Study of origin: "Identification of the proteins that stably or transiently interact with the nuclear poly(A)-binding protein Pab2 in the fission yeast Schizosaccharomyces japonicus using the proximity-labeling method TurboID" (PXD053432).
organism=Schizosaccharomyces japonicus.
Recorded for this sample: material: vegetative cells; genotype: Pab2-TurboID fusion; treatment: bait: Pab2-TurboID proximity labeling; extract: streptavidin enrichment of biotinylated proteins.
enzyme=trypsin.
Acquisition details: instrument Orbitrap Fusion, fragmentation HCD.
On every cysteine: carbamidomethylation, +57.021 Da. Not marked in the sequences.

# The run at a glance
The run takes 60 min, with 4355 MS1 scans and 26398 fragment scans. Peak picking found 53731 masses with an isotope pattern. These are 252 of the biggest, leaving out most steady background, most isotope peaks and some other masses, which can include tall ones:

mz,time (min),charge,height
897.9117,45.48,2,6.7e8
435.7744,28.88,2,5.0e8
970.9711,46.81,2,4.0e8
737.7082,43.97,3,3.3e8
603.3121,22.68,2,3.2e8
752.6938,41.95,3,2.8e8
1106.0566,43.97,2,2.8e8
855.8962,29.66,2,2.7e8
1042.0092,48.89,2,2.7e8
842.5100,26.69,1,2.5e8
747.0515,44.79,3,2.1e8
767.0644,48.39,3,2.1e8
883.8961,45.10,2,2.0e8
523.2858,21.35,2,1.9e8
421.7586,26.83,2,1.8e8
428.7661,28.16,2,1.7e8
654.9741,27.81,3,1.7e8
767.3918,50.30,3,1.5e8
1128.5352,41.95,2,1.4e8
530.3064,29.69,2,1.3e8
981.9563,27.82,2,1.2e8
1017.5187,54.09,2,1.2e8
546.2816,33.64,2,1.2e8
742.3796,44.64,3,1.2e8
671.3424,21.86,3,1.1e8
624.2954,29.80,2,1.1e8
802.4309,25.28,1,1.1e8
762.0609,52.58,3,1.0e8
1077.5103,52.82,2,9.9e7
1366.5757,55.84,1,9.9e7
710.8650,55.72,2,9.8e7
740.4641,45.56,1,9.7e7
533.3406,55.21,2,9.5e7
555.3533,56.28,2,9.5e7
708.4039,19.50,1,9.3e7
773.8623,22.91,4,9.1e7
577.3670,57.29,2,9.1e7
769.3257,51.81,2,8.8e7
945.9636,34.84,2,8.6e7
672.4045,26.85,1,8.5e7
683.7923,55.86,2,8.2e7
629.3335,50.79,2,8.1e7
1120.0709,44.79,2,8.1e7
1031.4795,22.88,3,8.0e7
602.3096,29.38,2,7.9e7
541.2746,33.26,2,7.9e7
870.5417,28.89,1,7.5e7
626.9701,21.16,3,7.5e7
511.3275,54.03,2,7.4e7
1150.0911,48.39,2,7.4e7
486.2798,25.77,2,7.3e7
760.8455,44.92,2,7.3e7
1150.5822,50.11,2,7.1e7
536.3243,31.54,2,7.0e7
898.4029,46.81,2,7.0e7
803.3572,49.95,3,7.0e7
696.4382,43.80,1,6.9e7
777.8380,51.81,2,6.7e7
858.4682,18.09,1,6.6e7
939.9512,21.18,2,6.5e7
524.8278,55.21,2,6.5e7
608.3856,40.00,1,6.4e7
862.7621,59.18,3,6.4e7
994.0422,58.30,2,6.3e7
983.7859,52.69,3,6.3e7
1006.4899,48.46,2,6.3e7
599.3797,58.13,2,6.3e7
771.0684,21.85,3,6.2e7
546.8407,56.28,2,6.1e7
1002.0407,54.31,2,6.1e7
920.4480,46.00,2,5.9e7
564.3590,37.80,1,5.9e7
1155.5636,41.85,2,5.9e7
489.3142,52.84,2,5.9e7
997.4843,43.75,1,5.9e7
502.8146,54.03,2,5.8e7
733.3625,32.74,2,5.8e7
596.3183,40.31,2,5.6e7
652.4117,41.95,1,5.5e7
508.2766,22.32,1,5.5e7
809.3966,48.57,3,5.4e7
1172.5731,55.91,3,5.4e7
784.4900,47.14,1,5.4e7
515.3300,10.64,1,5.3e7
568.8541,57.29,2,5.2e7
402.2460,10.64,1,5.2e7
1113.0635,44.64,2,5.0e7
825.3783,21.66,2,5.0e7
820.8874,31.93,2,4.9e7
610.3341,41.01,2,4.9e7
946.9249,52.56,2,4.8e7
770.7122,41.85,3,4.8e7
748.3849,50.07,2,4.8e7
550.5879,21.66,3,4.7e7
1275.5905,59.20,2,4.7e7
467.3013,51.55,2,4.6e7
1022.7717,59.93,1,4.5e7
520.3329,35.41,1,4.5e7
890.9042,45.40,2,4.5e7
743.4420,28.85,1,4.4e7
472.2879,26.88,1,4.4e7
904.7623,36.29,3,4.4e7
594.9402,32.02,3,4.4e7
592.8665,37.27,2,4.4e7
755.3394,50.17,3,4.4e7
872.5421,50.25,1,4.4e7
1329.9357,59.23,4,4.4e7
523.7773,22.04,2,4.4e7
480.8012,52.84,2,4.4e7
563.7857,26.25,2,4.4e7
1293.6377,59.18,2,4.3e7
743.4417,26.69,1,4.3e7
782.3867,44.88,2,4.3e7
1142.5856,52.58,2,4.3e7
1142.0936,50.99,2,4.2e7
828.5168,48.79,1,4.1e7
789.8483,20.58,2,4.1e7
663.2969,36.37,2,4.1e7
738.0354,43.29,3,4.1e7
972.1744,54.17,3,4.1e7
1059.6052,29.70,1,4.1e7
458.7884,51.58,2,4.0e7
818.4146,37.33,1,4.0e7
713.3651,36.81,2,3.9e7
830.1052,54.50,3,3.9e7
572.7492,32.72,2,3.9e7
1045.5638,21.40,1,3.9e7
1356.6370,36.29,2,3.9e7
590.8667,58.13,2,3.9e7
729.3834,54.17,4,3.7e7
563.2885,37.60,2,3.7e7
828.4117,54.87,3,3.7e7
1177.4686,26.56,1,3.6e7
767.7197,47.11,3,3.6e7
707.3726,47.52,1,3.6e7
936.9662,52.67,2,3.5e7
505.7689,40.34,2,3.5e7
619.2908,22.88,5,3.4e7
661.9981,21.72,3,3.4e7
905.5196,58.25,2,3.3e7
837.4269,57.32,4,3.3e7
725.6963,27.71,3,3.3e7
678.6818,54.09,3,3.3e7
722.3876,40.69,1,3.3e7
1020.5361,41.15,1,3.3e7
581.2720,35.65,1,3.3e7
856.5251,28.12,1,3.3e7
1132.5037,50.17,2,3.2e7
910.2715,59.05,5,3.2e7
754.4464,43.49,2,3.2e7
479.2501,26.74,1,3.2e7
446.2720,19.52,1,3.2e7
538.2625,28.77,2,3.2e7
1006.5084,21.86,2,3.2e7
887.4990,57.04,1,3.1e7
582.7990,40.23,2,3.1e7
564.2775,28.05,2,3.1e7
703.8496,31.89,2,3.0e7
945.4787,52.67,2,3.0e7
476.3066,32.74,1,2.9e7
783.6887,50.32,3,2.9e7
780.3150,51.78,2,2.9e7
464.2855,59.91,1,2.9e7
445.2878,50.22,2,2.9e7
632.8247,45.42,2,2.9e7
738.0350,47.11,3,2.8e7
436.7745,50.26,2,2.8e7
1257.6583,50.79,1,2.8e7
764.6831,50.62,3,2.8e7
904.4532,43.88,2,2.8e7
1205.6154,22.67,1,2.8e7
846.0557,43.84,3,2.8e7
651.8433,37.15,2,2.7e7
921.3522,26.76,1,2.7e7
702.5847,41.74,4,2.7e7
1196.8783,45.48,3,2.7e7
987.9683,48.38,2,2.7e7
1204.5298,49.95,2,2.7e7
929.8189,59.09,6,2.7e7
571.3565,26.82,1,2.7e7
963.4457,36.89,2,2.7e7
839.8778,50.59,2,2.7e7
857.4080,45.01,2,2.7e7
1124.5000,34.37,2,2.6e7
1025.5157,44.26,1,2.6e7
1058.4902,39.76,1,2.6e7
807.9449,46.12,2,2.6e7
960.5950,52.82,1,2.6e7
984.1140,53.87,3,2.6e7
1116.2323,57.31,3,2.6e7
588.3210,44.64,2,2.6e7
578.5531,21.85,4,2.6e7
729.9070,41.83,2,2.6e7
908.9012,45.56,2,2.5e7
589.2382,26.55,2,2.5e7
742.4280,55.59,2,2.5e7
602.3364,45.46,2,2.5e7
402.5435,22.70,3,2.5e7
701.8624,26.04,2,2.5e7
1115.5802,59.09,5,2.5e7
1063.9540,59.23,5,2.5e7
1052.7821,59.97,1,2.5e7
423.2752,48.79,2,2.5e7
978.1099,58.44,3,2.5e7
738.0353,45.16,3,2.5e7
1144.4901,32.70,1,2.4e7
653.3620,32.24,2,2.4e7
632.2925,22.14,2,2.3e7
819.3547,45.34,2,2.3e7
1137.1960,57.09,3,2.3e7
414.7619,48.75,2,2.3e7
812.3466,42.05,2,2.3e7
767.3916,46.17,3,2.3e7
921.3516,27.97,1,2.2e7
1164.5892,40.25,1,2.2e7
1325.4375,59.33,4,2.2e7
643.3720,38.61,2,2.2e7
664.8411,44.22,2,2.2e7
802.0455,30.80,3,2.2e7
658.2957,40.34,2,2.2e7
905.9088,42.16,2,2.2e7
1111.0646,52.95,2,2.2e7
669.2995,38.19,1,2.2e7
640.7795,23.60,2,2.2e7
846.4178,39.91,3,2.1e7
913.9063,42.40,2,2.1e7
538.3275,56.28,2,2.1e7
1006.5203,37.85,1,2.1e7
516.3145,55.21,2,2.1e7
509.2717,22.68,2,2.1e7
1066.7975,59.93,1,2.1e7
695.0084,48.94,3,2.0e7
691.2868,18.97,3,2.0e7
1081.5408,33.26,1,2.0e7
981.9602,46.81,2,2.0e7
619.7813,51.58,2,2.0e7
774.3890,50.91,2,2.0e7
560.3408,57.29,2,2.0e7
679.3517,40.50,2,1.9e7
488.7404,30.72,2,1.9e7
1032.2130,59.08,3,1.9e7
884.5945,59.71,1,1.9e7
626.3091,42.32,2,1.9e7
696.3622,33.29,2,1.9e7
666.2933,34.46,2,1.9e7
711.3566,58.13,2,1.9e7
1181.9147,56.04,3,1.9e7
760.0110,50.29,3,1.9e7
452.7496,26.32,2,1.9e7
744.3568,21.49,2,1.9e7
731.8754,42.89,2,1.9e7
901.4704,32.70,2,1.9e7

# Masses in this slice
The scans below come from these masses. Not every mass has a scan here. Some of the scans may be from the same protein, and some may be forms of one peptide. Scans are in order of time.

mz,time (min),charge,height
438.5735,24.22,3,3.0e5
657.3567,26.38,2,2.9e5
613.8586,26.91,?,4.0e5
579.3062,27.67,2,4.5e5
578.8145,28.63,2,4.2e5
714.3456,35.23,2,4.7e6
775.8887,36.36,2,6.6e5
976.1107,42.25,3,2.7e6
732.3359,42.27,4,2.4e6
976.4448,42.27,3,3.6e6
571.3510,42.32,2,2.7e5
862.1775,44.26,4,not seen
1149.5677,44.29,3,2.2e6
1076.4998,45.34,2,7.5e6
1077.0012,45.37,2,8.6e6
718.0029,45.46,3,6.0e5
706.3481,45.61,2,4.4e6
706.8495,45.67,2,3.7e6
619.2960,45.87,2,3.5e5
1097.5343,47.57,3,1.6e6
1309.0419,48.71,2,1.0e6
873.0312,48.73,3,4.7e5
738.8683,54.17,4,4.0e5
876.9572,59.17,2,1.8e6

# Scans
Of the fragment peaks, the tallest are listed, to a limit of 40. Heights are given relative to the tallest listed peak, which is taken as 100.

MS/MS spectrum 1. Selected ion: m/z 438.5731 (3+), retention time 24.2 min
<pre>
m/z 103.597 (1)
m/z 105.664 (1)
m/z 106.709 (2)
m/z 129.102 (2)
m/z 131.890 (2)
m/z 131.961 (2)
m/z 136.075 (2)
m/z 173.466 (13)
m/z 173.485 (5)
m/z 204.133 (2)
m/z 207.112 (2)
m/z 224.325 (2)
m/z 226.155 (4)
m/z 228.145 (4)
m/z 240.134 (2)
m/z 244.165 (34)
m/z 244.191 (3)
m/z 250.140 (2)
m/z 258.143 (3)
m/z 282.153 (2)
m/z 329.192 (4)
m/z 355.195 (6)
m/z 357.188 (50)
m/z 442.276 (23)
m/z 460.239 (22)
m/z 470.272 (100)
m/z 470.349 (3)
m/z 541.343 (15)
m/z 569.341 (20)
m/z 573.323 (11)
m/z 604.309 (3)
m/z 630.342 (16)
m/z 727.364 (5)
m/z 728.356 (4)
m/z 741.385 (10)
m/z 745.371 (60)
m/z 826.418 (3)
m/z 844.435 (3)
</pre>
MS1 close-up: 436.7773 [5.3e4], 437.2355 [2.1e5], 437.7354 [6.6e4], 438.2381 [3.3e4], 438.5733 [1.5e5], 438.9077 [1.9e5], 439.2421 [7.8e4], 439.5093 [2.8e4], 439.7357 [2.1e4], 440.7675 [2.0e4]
Assigned peaks: 129.102 -> y1-H2O, 226.155 -> y2-H2O, 228.145 -> b2, 240.134 -> int. GLS-H2O, 244.165 -> y2, 258.143 -> int. GLS, 329.192 -> a3, 355.195 -> y3-H2O, 357.188 -> b3, 442.276 -> a4, 460.239 -> y4, 470.272 -> b4, 541.343 -> a5, 569.341 -> b5, 573.323 -> y5, 630.342 -> y6, 727.364 -> y7-H2O, 741.385 -> b7, 745.371 -> y7, 826.418 -> y8-H2O, 844.435 -> y8
First choice: RAEIVN[+0.9840]GLSEPK, 0.99

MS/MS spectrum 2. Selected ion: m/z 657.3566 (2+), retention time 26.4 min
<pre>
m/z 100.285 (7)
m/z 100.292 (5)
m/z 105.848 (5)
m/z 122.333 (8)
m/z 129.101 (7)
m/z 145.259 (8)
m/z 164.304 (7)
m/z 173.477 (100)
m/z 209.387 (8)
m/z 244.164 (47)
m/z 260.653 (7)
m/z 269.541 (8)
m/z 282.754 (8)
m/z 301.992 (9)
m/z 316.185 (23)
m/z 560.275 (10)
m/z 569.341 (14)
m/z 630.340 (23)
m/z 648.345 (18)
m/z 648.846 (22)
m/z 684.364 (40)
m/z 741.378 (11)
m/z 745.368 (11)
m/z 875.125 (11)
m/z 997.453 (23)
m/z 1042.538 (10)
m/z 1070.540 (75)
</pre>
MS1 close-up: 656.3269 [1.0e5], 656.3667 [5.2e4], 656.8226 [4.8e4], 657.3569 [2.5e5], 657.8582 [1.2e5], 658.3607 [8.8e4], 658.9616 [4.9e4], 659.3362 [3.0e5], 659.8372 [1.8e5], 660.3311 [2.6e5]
Same neutral mass as scan 1, in a different charge state, but 2 min later. The peaks in common include scan 1's b5, b7, y2, y6 and y7.
Assigned peaks: 129.101 -> y1-H2O, 244.164 -> y2, 569.341 -> b5, 630.340 -> y6, 648.345 -> precursor-H2O 2+, 648.846 -> precursor-NH3 2+, 684.364 -> b6, 741.378 -> b7, 745.368 -> y7, 1070.540 -> b10
First choice: RAEIVN[+0.9840]GLSEPK, 0.80 or none of these, 0.20

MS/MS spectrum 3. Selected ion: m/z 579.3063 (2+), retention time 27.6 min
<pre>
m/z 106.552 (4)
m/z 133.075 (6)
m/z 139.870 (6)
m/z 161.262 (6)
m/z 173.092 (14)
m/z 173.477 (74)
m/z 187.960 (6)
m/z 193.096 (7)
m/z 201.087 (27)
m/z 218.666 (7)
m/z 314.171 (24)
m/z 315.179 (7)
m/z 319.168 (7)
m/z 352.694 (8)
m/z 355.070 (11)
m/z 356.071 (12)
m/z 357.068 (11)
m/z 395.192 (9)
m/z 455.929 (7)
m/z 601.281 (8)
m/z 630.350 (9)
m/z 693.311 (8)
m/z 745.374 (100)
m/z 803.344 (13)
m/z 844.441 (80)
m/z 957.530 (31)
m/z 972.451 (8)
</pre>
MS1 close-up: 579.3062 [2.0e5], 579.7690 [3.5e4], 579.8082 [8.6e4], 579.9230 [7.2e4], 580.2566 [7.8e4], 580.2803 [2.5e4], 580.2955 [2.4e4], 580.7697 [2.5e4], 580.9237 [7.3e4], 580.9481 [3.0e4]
Relative to scan 1, this peptide measures about 156.10 Da lighter. Recurring here: scan 1's y6, y7 and y8. Moved by the same mass: that scan's b3 to 201.087 (b2 here), b4 to 314.171 (b3 here).
Assigned peaks: 173.092 -> a2, 201.087 -> b2, 314.171 -> b3, 630.350 -> y6, 745.374 -> y7, 844.441 -> y8, 957.530 -> y9
First choice: AEIVN[+0.9840]GLSEPK, 0.85 or none of these, 0.15

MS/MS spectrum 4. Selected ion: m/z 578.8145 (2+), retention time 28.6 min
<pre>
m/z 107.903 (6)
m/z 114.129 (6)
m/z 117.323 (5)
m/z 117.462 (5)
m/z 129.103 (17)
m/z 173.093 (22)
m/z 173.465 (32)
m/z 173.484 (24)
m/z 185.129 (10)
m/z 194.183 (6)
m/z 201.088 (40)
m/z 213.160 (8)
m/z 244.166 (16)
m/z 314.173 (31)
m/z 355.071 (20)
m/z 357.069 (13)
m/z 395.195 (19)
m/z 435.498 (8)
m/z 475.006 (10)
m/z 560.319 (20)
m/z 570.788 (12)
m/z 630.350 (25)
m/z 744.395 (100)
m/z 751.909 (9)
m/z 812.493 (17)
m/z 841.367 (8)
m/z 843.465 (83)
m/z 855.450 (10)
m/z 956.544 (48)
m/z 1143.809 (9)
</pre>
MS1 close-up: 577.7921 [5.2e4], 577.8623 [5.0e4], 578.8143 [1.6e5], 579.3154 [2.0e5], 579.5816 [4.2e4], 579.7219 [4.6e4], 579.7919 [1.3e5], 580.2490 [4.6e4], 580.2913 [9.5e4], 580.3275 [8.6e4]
Against scan 3, the neutral mass is about 0.98 Da lighter. The peaks in common include scan 3's b2, b3 and y6. Moved by the same mass: that scan's y7 to 744.395, y8 to 843.465, y9 to 956.544.
Assigned peaks: 129.103 -> y1-H2O, 173.093 -> a2, 201.088 -> b2, 213.160 -> int. IV, 244.166 -> y2, 314.173 -> b3, 630.350 -> y6, 744.395 -> y7, 843.465 -> y8, 956.544 -> y9
First choice: AEIVNGLSEPK, 0.99

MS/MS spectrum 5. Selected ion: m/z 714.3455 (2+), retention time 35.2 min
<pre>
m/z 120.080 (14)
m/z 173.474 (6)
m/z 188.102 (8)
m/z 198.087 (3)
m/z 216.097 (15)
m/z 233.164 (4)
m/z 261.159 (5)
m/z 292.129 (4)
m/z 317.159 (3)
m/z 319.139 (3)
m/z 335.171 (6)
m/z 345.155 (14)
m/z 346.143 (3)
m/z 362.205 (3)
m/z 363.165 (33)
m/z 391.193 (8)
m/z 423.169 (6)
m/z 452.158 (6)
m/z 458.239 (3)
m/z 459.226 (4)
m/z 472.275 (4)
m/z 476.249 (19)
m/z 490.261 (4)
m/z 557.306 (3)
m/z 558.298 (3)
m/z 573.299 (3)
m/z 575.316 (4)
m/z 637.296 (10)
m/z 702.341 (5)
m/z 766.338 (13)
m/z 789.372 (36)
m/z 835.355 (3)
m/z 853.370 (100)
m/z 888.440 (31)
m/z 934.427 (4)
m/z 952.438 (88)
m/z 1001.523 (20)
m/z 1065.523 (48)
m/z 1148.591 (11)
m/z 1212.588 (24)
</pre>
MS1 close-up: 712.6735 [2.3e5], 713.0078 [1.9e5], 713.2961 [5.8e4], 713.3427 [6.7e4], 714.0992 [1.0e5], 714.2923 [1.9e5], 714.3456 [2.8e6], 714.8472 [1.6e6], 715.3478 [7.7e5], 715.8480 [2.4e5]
Assigned peaks: 120.080 -> imm F, 188.102 -> a2, 198.087 -> b2-H2O, 216.097 -> b2, 233.164 -> int. FL-CO, 261.159 -> int. FL, 335.171 -> a3, 345.155 -> b3-H2O, 346.143 -> b3-NH3, 362.205 -> int. TFL, 363.165 -> b3, 391.193 -> y3, 458.239 -> b4-H2O, 459.226 -> b4-NH3, 476.249 -> b4, 490.261 -> y4, 557.306 -> b5-H2O, 573.299 -> y5-CH4SO, 575.316 -> b5, 637.296 -> y5, 702.341 -> y6-CH4SO, 766.338 -> y6, 789.372 -> y7-CH4SO, 835.355 -> y7-H2O, 853.370 -> y7, 888.440 -> y8-CH4SO, 934.427 -> y8-H2O, 952.438 -> y8, 1001.523 -> y9-CH4SO, 1065.523 -> y9, 1148.591 -> y10-CH4SO, 1212.588 -> y10
First choice: NTFLVSEM[+15.9949]VSER, 0.99

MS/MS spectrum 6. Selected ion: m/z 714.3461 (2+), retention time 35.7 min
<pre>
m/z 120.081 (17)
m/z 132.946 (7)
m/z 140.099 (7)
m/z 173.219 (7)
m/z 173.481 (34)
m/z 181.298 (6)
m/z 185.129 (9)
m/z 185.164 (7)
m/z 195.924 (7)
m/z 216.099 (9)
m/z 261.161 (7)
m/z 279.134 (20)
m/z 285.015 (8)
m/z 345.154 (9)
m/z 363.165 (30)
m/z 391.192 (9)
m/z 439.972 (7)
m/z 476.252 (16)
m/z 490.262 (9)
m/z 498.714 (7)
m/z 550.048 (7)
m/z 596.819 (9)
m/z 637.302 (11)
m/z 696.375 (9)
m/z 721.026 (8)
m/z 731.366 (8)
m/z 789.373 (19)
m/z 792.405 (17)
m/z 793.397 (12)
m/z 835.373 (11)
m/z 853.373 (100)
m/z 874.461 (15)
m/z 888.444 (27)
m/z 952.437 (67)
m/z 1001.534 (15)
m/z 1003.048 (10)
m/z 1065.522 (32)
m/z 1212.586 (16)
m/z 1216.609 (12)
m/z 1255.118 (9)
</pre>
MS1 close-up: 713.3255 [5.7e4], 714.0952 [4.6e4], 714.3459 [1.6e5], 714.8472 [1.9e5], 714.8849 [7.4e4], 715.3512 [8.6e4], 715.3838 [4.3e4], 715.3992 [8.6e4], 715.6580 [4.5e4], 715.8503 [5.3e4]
Same precursor as scan 5. Shared peaks include scan 5's b4, y3, y4, y5, y7, y8, y9 and y10.
Assigned peaks: 120.081 -> imm F, 216.099 -> b2, 261.161 -> int. FL, 345.154 -> b3-H2O, 363.165 -> b3, 391.192 -> y3, 476.252 -> b4, 490.262 -> y4, 637.302 -> y5, 789.373 -> y7-CH4SO, 835.373 -> y7-H2O, 853.373 -> y7, 888.444 -> y8-CH4SO, 952.437 -> y8, 1065.522 -> y9, 1212.586 -> y10
First choice: NTFLVSEM[+15.9949]VSER, 0.99

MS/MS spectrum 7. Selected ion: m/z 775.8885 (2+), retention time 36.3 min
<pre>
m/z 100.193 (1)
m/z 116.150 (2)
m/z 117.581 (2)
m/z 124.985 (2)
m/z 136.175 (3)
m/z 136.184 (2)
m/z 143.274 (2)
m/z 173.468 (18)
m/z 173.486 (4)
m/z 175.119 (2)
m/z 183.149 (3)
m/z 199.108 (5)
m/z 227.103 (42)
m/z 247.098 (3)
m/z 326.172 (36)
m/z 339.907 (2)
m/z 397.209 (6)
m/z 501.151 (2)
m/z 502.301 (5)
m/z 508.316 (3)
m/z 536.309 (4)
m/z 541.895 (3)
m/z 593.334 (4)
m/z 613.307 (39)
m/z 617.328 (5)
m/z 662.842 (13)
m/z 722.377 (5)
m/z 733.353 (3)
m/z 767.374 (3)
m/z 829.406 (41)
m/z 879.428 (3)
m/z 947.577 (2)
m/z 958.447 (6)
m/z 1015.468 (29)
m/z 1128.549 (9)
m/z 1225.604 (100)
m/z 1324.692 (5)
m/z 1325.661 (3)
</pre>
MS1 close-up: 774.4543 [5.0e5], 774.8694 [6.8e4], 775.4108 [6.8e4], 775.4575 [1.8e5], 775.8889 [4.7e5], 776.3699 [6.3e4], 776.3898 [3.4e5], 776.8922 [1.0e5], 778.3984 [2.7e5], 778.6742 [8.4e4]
Assigned peaks: 175.119 -> y1, 199.108 -> a2, 227.103 -> b2, 326.172 -> b3, 397.209 -> int. PLGE, 502.301 -> y4, 508.316 -> a5, 536.309 -> b5, 593.334 -> b6, 613.307 -> y11 2+, 617.328 -> y5, 662.842 -> y12 2+, 722.377 -> b7, 767.374 -> precursor-NH3 2+, 829.406 -> y7, 958.447 -> y8, 1015.468 -> y9, 1128.549 -> y10, 1225.604 -> y11, 1324.692 -> y12
First choice: PEVPLGEPDDEVVR, 0.99

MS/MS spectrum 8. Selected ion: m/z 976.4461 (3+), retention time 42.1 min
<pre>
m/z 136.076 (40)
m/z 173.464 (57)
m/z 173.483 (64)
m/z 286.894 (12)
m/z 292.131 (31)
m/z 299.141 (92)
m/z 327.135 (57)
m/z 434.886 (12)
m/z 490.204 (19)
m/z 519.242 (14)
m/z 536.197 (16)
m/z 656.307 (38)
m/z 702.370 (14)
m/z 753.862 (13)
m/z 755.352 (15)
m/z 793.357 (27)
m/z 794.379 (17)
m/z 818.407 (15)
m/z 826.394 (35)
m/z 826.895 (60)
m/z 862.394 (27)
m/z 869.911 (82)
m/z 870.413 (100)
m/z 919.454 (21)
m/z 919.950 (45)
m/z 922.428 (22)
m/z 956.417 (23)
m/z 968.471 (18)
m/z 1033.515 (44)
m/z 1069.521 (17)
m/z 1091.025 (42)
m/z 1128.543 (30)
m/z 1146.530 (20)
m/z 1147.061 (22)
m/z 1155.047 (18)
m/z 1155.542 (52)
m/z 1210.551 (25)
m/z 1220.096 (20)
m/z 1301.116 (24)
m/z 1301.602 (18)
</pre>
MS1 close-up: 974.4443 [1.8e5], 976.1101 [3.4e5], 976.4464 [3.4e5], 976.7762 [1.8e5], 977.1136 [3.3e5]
Assigned peaks: 136.076 -> imm Y, 292.131 -> int. YQ, 299.141 -> a2, 327.135 -> b2, 490.204 -> b3, 519.242 -> y5, 656.307 -> y6, 793.357 -> y7, 826.394 -> y14 2+, 826.895 -> y14 2+ isotope, 869.911 -> y15 2+, 870.413 -> y15 2+ isotope, 919.454 -> y16 2+, 919.950 -> y16 2+ isotope, 956.417 -> y8, 1069.521 -> y9, 1146.530 -> y20-NH3 2+, 1155.047 -> y20 2+, 1155.542 -> y20 2+ isotope, 1210.551 -> y21-NH3 2+
First choice: YYYQEDLNVSPDQELLYHHAEGDK picked at isotope +1, 0.80 or YYYQEDLN[+0.9840]VSPDQELLYHHAEGDK, 0.10
The 1 Da shift has two readings: isotope or deamidation.

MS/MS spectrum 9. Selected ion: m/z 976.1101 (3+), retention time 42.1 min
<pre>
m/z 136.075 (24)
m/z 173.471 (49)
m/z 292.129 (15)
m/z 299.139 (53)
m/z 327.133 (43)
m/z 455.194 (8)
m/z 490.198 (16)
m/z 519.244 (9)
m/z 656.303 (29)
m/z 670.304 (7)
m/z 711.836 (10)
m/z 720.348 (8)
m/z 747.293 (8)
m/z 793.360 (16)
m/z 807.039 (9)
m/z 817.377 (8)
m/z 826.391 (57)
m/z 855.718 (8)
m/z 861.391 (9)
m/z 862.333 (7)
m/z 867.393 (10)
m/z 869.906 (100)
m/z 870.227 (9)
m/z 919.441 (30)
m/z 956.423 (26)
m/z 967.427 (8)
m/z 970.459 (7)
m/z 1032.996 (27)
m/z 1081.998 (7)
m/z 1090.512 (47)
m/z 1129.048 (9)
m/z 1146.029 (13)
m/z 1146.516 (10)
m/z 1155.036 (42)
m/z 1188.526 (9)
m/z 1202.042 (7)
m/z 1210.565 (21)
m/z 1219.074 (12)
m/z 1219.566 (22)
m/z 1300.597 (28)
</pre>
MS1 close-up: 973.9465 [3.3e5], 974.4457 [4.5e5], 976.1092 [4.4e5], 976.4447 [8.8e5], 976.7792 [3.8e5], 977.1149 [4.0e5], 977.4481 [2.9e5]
Assigned peaks: 136.075 -> imm Y, 292.129 -> int. YQ, 299.139 -> a2, 327.133 -> b2, 455.194 -> int. YYQ, 490.198 -> b3, 519.244 -> y5, 656.303 -> y6, 711.836 -> y12-NH3 2+, 720.348 -> y12 2+, 747.293 -> b5, 793.360 -> y7, 817.377 -> y14-H2O 2+, 826.391 -> y14 2+, 861.391 -> y15-NH3 2+, 862.333 -> b6, 869.906 -> y15 2+, 919.441 -> y16 2+, 956.423 -> y8, 1032.996 -> y18 2+, 1081.998 -> y19-NH3 2+, 1090.512 -> y19 2+, 1146.029 -> y20-H2O 2+, 1146.516 -> y20-NH3 2+, 1155.036 -> y20 2+, 1188.526 -> b9, 1210.565 -> y21-NH3 2+, 1219.074 -> y21 2+, 1219.566 -> y21 2+ isotope, 1300.597 -> y22 2+
First choice: YYYQEDLNVSPDQELLYHHAEGDK, 0.99

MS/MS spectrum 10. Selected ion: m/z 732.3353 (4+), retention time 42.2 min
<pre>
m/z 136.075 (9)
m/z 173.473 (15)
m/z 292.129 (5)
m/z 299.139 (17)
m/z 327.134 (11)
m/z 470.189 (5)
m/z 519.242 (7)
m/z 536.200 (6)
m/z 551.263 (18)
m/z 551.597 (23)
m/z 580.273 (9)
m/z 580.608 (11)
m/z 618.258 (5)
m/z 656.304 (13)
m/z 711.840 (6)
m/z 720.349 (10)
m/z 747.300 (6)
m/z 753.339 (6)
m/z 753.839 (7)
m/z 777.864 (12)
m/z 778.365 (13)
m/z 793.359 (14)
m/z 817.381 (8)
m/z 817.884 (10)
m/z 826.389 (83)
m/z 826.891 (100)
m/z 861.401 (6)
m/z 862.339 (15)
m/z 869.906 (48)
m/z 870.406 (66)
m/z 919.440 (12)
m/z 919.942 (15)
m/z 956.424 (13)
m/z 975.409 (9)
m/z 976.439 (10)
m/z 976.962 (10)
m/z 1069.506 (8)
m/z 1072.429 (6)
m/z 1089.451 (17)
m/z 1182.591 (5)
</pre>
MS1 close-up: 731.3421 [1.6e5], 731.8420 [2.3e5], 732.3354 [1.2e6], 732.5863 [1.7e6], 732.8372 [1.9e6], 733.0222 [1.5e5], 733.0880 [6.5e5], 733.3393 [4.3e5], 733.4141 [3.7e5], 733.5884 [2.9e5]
The same neutral mass as scan 9, at another charge and at about the same time. Recurring here: scan 9's y5, y6, y7, y8, y12 2+, y14 2+, y15 2+ and y16 2+.
Assigned peaks: 136.075 -> imm Y, 292.129 -> int. YQ, 299.139 -> a2, 327.134 -> b2, 470.189 -> int. PDQE, 519.242 -> y5, 536.200 -> int. YQED, 551.263 -> y14 3+, 551.597 -> y14 3+ isotope, 580.273 -> y15 3+, 580.608 -> y15 3+ isotope, 618.258 -> b4, 656.304 -> y6, 711.840 -> y12-NH3 2+, 720.349 -> y12 2+, 747.300 -> b5, 777.864 -> y13 2+, 778.365 -> y13 2+ isotope, 793.359 -> y7, 817.381 -> y14-H2O 2+, 817.884 -> y14-NH3 2+, 826.389 -> y14 2+, 826.891 -> y14 2+ isotope, 861.401 -> y15-NH3 2+, 869.906 -> y15 2+, 870.406 -> y15 2+ isotope, 919.440 -> y16 2+, 919.942 -> y16 2+ isotope, 956.424 -> y8, 975.409 -> b7, 1069.506 -> y9, 1072.429 -> b8-NH3, 1089.451 -> b8, 1182.591 -> y10
First choice: YYYQEDLNVSPDQELLYHHAEGDK, 0.99

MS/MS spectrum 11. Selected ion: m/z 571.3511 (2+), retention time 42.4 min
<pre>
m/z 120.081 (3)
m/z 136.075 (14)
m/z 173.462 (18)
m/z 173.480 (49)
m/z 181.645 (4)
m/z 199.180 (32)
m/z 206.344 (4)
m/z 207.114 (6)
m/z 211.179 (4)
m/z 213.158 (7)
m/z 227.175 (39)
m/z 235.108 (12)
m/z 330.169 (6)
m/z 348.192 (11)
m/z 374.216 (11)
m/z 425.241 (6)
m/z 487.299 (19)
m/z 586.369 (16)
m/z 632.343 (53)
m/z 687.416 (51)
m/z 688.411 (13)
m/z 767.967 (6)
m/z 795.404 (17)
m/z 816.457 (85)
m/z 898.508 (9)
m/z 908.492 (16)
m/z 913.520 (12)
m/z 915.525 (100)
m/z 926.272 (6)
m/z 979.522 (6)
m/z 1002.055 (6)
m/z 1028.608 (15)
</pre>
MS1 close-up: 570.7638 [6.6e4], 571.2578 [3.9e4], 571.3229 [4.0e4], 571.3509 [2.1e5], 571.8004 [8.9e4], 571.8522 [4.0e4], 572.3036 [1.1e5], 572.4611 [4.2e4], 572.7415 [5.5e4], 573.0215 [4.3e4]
Assigned peaks: 199.180 -> a2, 213.158 -> int. LV, 227.175 -> b2, 374.216 -> y3, 487.299 -> y4, 586.369 -> y5, 687.416 -> y6, 816.457 -> y7, 898.508 -> y8-NH3, 915.525 -> y8, 1028.608 -> y9
First choice: ILVETVLAQR, 0.99

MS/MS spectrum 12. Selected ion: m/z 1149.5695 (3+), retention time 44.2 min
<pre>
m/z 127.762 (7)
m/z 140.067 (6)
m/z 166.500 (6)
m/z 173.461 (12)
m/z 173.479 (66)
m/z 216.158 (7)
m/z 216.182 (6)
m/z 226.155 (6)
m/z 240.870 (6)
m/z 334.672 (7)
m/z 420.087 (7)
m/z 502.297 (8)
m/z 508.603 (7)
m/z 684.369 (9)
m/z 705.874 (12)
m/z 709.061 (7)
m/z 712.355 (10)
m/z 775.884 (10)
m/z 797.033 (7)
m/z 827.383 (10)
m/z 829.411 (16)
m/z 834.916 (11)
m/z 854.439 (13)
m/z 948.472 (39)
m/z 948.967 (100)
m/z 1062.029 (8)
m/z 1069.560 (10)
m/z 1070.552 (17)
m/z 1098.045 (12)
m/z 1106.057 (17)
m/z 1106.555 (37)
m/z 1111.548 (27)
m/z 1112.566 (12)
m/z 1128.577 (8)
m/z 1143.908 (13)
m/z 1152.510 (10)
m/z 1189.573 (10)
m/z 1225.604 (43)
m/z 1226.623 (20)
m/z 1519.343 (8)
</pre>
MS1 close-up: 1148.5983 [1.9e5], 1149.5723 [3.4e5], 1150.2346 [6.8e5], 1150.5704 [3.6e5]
Compared with scan 7, the neutral mass is about 1895.92 Da heavier. Shared peaks include scan 7's y4, y7 and y11.
Assigned peaks: 226.155 -> int. PK, 502.297 -> y4, 684.369 -> b6, 705.874 -> b13 2+, 712.355 -> int. PKDEEL, 775.884 -> y14 2+, 829.411 -> y7, 834.916 -> b15 2+, 948.967 -> b17 2+, 1062.029 -> b19 2+, 1070.552 -> b10, 1111.548 -> b20 2+, 1143.908 -> precursor-NH3 3+, 1225.604 -> y11
First choice: RAEIVN[+0.9840]GLSEPKDEELDPEVPLGEPDDEVVR, 0.85 or none of these, 0.15

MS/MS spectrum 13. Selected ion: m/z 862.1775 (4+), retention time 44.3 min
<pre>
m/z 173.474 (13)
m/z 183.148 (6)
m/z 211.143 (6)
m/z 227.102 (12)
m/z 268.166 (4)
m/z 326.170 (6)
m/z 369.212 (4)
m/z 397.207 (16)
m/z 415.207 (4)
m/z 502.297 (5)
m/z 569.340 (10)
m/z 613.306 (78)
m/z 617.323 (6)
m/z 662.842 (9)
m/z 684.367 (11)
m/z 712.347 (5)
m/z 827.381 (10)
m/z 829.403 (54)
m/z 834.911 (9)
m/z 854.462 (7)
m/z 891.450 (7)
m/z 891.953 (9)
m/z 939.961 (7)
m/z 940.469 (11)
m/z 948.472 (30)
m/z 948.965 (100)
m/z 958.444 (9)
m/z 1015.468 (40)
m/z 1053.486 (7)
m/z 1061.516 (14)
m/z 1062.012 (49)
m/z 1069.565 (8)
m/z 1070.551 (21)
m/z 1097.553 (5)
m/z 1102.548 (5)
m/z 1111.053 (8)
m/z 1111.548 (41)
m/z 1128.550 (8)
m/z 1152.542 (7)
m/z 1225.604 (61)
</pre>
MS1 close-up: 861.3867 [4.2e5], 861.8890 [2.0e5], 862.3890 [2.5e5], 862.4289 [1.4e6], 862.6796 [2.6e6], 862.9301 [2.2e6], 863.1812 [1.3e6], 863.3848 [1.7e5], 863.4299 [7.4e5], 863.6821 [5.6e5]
Against scan 12, the neutral mass is about 1.01 Da lighter. Recurring here: scan 12's y4, y7 and y11. Shifted by that mass, divided by the ion's charge: scan 12's b10 to 1069.565, b17 2+ to 948.472, b19 2+ to 1061.516, b20 2+ to 1111.053.
Assigned peaks: 183.148 -> int. PL-CO, 211.143 -> int. PL, 227.102 -> int. EP, 268.166 -> int. PLG, 326.170 -> int. LDP, 397.207 -> int. PLGE, 415.207 -> y7 2+, 502.297 -> y4, 569.340 -> b5, 613.306 -> y11 2+, 617.323 -> y5, 662.842 -> y12 2+, 712.347 -> int. PKDEEL, 829.403 -> y7, 939.961 -> b17-NH3 2+, 940.469 -> b17-NH3 2+ isotope, 948.472 -> b17 2+, 958.444 -> y8, 1015.468 -> y9, 1061.516 -> b19 2+, 1069.565 -> b10, 1102.548 -> b20-NH3 2+, 1111.053 -> b20 2+, 1128.550 -> y10, 1225.604 -> y11
First choice: RAEIVNGLSEPKDEELDPEVPLGEPDDEVVR, 0.90

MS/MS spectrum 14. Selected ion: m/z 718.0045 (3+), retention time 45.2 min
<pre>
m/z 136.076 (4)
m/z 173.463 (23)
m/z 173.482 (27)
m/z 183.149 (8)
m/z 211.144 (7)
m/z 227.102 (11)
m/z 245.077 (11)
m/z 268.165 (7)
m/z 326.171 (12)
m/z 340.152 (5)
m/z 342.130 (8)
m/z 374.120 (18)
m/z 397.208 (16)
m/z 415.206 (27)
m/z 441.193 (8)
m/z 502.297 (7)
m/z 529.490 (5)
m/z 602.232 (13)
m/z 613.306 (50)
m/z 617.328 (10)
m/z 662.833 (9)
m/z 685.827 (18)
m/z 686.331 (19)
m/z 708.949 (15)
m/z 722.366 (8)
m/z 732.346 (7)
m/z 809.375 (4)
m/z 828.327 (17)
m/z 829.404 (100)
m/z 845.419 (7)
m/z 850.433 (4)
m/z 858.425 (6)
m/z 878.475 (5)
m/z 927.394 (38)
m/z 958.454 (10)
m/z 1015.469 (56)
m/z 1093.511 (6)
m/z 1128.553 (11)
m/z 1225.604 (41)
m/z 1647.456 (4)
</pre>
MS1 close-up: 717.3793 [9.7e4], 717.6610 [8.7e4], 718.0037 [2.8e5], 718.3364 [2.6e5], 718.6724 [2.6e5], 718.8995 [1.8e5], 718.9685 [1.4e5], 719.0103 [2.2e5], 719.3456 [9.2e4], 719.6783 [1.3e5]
Compared with scan 7, this peptide measures about 601.23 Da heavier. The peaks in common include scan 7's y4, y5, y7, y8, y9, y10, y11 and y11 2+. Moved by the same mass: that scan's b2 to 828.327 (b7 here), b3 to 927.394 (b8 here).
Assigned peaks: 183.149 -> int. PL-CO, 211.144 -> int. PL, 227.102 -> int. PE, 245.077 -> b2, 268.165 -> int. PLG, 326.171 -> int. LDP, 342.130 -> int. DPE, 374.120 -> b3, 397.208 -> int. PLGE, 415.206 -> y7 2+, 502.297 -> y4, 602.232 -> b5, 613.306 -> y11 2+, 617.328 -> y5, 732.346 -> y6, 828.327 -> b7, 829.404 -> y7, 927.394 -> b8, 958.454 -> y8, 1015.469 -> y9, 1128.553 -> y10, 1225.604 -> y11
First choice: DEELDPEVPLGEPDDEVVR, 0.99

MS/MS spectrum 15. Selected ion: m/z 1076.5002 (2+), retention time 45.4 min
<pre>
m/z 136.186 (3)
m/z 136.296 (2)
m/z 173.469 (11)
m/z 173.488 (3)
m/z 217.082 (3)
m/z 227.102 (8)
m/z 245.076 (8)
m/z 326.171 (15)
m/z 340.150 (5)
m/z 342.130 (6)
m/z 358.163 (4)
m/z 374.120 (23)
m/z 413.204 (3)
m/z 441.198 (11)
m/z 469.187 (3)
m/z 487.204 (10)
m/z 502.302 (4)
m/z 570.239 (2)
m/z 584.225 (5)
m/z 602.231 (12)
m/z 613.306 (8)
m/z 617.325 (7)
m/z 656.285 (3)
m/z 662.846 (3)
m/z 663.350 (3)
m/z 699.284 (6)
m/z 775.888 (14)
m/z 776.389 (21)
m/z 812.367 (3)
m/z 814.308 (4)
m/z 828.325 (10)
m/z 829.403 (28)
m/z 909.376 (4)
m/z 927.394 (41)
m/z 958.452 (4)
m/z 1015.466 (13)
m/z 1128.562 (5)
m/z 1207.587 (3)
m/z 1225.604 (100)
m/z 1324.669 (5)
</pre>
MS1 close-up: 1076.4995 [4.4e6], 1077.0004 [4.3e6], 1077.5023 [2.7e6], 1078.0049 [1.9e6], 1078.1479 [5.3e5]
Same neutral mass as scan 14, at another charge and at about the same time. The peaks in common include that scan's y4, y5, y7, y8, y9, y10, y11 and y11 2+.
Assigned peaks: 217.082 -> a2, 227.102 -> int. PE, 245.076 -> b2, 326.171 -> int. LDP, 340.150 -> int. ELD-H2O, 342.130 -> int. DPE, 358.163 -> int. ELD, 374.120 -> b3, 441.198 -> int. DPEV, 487.204 -> b4, 502.302 -> y4, 584.225 -> b5-H2O, 602.231 -> b5, 613.306 -> y11 2+, 617.325 -> y5, 662.846 -> y12 2+, 663.350 -> y12 2+ isotope, 699.284 -> b6, 775.888 -> y14 2+, 776.389 -> y14 2+ isotope, 828.325 -> b7, 829.403 -> y7, 909.376 -> b8-H2O, 927.394 -> b8, 958.452 -> y8, 1015.466 -> y9, 1128.562 -> y10, 1207.587 -> y11-H2O, 1225.604 -> y11, 1324.669 -> y12
First choice: DEELDPEVPLGEPDDEVVR, 0.99

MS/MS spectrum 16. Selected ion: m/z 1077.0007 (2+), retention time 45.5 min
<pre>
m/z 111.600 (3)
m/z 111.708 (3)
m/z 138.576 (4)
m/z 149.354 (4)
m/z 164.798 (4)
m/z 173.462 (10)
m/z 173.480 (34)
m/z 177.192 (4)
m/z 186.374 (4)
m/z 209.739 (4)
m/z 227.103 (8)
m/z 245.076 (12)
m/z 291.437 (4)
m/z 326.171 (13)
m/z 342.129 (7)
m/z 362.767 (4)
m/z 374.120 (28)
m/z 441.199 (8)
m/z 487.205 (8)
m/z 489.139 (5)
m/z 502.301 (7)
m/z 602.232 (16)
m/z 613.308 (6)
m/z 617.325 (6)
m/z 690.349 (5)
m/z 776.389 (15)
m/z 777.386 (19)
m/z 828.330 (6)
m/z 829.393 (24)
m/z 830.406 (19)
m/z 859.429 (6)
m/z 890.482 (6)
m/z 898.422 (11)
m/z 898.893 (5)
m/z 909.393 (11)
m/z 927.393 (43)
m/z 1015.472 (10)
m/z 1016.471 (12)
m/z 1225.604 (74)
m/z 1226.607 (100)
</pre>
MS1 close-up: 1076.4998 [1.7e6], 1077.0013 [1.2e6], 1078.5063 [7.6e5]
Assigned peaks: 227.103 -> int. PE, 245.076 -> b2, 326.171 -> int. LDP, 342.129 -> int. DPE, 374.120 -> b3, 441.199 -> int. DPEV, 487.205 -> b4, 502.301 -> y4, 602.232 -> b5, 613.308 -> y11 2+, 617.325 -> y5, 828.330 -> b7, 909.393 -> b8-H2O, 927.393 -> b8, 1015.472 -> y9, 1016.471 -> y9 isotope, 1225.604 -> y11, 1226.607 -> y11 isotope
First choice: DEELDPEVPLGEPDDEVVR picked at isotope +1, 0.99

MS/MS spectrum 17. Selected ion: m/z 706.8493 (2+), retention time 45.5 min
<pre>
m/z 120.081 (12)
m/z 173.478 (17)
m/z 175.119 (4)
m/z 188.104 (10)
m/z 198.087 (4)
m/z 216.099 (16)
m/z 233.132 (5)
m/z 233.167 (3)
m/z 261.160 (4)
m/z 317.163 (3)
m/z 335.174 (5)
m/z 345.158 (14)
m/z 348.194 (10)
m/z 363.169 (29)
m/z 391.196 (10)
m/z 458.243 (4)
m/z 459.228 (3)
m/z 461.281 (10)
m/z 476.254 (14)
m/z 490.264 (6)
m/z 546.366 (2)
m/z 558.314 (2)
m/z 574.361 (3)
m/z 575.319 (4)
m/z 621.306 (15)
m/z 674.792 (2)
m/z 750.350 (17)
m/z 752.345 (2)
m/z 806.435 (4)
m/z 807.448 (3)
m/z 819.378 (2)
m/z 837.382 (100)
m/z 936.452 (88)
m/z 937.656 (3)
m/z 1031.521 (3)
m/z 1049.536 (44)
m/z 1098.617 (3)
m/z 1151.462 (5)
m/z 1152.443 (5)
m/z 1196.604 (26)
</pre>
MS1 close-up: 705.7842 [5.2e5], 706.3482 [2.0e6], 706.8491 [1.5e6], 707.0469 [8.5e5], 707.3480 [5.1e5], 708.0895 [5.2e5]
Assigned peaks: 120.081 -> imm F, 175.119 -> y1, 188.104 -> a2, 198.087 -> b2-H2O, 216.099 -> b2, 233.167 -> int. FL-CO, 261.160 -> int. FL, 335.174 -> a3, 345.158 -> b3-H2O, 363.169 -> b3, 391.196 -> y3, 458.243 -> b4-H2O, 459.228 -> b4-NH3, 461.281 -> int. TFLV, 476.254 -> b4, 490.264 -> y4, 575.319 -> b5, 621.306 -> y5, 750.350 -> y6, 819.378 -> y7-H2O, 837.382 -> y7, 936.452 -> y8, 1031.521 -> y9-H2O, 1049.536 -> y9, 1196.604 -> y10
First choice: NTFLVSEMVSER picked at isotope +1, 0.99

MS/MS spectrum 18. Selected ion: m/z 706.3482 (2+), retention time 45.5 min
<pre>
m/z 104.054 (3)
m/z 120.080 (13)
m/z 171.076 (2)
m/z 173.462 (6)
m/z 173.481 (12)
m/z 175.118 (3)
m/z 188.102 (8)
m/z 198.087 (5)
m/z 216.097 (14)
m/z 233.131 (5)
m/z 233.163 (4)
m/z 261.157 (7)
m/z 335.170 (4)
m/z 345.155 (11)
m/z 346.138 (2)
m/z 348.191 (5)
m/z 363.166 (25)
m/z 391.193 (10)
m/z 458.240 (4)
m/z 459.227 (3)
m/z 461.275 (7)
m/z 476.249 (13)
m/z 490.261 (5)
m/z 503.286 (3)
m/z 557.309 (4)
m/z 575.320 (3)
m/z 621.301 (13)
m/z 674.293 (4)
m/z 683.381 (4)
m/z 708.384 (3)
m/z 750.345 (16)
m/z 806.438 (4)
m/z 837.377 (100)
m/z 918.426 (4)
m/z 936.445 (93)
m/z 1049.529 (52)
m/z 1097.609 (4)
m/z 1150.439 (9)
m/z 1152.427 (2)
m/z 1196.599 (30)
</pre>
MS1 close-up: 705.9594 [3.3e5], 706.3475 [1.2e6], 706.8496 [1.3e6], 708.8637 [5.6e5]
Against scan 5, the neutral mass is about 15.99 Da lighter. The peaks in common include that scan's b2, b3, b4, b5, y3 and y4. Moved by the same mass: that scan's y5 to 621.301, y6 to 750.345, y7 to 837.377, y8 to 936.445, y9 to 1049.529.
Assigned peaks: 104.054 -> imm M, 120.080 -> imm F, 175.118 -> y1, 188.102 -> a2, 198.087 -> b2-H2O, 216.097 -> b2, 233.163 -> int. FL-CO, 261.157 -> int. FL, 335.170 -> a3, 345.155 -> b3-H2O, 346.138 -> b3-NH3, 363.166 -> b3, 391.193 -> y3, 458.240 -> b4-H2O, 459.227 -> b4-NH3, 461.275 -> int. TFLV, 476.249 -> b4, 490.261 -> y4, 557.309 -> b5-H2O, 575.320 -> b5, 621.301 -> y5, 750.345 -> y6, 837.377 -> y7, 918.426 -> y8-H2O, 936.445 -> y8, 1049.529 -> y9, 1196.599 -> y10
First choice: NTFLVSEMVSER, 0.99

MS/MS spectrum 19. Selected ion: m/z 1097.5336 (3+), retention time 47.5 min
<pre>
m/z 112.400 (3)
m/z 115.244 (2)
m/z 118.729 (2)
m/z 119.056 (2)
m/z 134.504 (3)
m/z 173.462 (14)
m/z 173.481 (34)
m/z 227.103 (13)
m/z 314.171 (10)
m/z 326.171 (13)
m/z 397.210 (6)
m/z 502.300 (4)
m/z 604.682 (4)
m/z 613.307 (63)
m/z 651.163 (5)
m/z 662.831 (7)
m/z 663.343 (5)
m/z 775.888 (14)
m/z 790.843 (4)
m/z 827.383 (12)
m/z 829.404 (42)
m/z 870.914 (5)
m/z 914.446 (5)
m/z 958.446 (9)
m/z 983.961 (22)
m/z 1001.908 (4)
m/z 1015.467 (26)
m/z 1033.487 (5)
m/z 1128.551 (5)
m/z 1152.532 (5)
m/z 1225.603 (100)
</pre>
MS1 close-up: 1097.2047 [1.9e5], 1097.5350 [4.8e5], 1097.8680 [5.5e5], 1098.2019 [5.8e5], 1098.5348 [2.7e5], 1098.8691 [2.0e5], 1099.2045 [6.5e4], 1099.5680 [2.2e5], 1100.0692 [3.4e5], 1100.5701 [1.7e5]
Compared with scan 12, this peptide measures about 156.11 Da lighter. The peaks in common include scan 12's y4, y7, y11 and y14 2+. Moved by the same mass, divided by the ion's charge: scan 12's b10 to 914.446 (b9 here), b17 2+ to 870.914 (b16 2+ here), b19 2+ to 983.961 (b18 2+ here), b20 2+ to 1033.487 (b19 2+ here).
Assigned peaks: 227.103 -> int. EP, 314.171 -> b3, 326.171 -> int. LDP, 397.210 -> int. PLGE, 502.300 -> y4, 613.307 -> y11 2+, 775.888 -> y14 2+, 829.404 -> y7, 870.914 -> b16 2+, 914.446 -> b9, 958.446 -> y8, 983.961 -> b18 2+, 1015.467 -> y9, 1033.487 -> b19 2+, 1128.551 -> y10, 1225.603 -> y11
First choice: AEIVN[+0.9840]GLSEPKDEELDPEVPLGEPDDEVVR, 0.80 or none of these, 0.20

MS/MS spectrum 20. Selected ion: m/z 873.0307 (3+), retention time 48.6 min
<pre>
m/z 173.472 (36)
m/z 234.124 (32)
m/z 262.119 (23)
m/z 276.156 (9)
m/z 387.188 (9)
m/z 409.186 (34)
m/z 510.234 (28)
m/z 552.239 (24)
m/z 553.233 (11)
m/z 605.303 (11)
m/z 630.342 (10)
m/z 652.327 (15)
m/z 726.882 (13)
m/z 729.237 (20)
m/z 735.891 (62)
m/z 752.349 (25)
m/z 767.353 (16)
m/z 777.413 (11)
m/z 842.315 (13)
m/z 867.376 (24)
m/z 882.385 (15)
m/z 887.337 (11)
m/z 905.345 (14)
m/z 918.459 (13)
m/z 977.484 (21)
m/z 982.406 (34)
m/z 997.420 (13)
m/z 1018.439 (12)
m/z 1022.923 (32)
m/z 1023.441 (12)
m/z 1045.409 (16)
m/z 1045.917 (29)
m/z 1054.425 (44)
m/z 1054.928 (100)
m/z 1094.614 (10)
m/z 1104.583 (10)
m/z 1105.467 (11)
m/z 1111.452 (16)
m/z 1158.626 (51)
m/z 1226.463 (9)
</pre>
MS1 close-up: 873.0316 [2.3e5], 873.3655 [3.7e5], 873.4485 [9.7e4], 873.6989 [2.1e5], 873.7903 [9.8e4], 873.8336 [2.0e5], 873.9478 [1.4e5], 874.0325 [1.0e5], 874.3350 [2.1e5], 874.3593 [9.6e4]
Assigned peaks: 234.124 -> a2, 262.119 -> b2, 276.156 -> y2, 387.188 -> y3-H2O, 409.186 -> b3, 510.234 -> b4, 552.239 -> y4, 652.327 -> int. PPTLNE, 752.349 -> y6, 867.376 -> y7, 918.459 -> b8, 982.406 -> y8, 1045.409 -> y18-H2O 2+, 1045.917 -> y18-NH3 2+, 1054.425 -> y18 2+, 1054.928 -> y18 2+ isotope, 1111.452 -> y9, 1226.463 -> y10
First choice: NFFTPPTLNEDDDEDDSLM[+15.9949]EEK, 0.99

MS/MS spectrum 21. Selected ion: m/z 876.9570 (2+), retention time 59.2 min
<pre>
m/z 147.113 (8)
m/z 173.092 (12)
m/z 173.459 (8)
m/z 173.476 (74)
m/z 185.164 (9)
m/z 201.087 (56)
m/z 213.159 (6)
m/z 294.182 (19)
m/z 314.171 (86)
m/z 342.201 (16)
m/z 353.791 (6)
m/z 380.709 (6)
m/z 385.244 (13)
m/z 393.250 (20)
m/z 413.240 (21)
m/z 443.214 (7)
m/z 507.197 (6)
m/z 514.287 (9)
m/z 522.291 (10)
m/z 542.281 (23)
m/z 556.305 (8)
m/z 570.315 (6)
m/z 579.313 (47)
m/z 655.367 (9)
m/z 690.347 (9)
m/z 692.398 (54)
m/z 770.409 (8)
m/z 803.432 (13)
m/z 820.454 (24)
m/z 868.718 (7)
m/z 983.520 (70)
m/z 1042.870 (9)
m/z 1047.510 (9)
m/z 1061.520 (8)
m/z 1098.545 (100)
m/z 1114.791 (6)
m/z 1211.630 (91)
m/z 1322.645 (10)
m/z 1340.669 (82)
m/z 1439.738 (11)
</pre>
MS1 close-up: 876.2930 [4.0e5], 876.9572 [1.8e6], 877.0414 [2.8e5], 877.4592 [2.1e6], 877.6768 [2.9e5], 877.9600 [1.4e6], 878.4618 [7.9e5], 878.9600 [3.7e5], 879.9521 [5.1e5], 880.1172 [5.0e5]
Assigned peaks: 147.113 -> y1, 173.092 -> a2, 185.164 -> int. LV-CO, 201.087 -> b2, 213.159 -> int. LV, 294.182 -> y2, 314.171 -> b3, 342.201 -> int. ELV, 385.244 -> a4, 393.250 -> y3, 413.240 -> b4, 514.287 -> a5, 522.291 -> y4, 542.281 -> b5, 579.313 -> y5, 655.367 -> b6, 692.398 -> y6, 803.432 -> y7-NH3, 820.454 -> y7, 983.520 -> y8, 1061.520 -> b9, 1098.545 -> y9, 1211.630 -> y10, 1340.669 -> y11, 1439.738 -> y12
First choice: AELVELDYQLGEVFK, 0.99

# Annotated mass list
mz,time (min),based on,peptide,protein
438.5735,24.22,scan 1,RAEIVN[+0.9840]GLSEPK,nap2
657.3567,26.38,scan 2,RAEIVN[+0.9840]GLSEPK (uncertain),"nap2, if the peptide is right"
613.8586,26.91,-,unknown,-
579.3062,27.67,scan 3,AEIVN[+0.9840]GLSEPK,nap2
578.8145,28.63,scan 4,AEIVNGLSEPK,nap2
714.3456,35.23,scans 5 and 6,NTFLVSEM[+15.9949]VSER,nap2
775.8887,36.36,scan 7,PEVPLGEPDDEVVR,nap2
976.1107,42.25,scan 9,YYYQEDLNVSPDQELLYHHAEGDK,nap2
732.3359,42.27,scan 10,YYYQEDLNVSPDQELLYHHAEGDK,nap2
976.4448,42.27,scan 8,YYYQEDLNVSPDQELLYHHAEGDK picked at isotope +1 (uncertain),nap2
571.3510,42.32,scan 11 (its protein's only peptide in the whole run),ILVETVLAQR,rpb4 (rests on one peptide)
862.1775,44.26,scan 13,RAEIVNGLSEPKDEELDPEVPLGEPDDEVVR,nap2
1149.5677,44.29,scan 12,RAEIVN[+0.9840]GLSEPKDEELDPEVPLGEPDDEVVR,nap2
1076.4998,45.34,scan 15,DEELDPEVPLGEPDDEVVR,nap2
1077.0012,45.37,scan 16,DEELDPEVPLGEPDDEVVR picked at isotope +1,nap2
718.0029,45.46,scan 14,DEELDPEVPLGEPDDEVVR,nap2
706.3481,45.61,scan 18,NTFLVSEMVSER,nap2
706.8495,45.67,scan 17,NTFLVSEMVSER picked at isotope +1,nap2
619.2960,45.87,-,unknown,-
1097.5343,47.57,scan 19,AEIVN[+0.9840]GLSEPKDEELDPEVPLGEPDDEVVR (uncertain),"nap2, if the peptide is right"
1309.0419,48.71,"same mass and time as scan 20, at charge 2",NFFTPPTLNEDDDEDDSLM[+15.9949]EEK,nap2
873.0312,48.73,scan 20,NFFTPPTLNEDDDEDDSLM[+15.9949]EEK,nap2
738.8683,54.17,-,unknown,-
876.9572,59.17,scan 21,AELVELDYQLGEVFK,nap2

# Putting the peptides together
- Scans 1, 3, 4, 5, 6, 7, 8, 9, 10, 12, 13, 14, 15, 16, 17, 18, 20 and 21: 9 peptides of Nucleosome assembly protein Nap2 (nap2, B6JX16). These scans cover residues 134-164, 176-187, 231-254 and 295-331 of its 379 residues. Scans 2 and 19 may belong here too.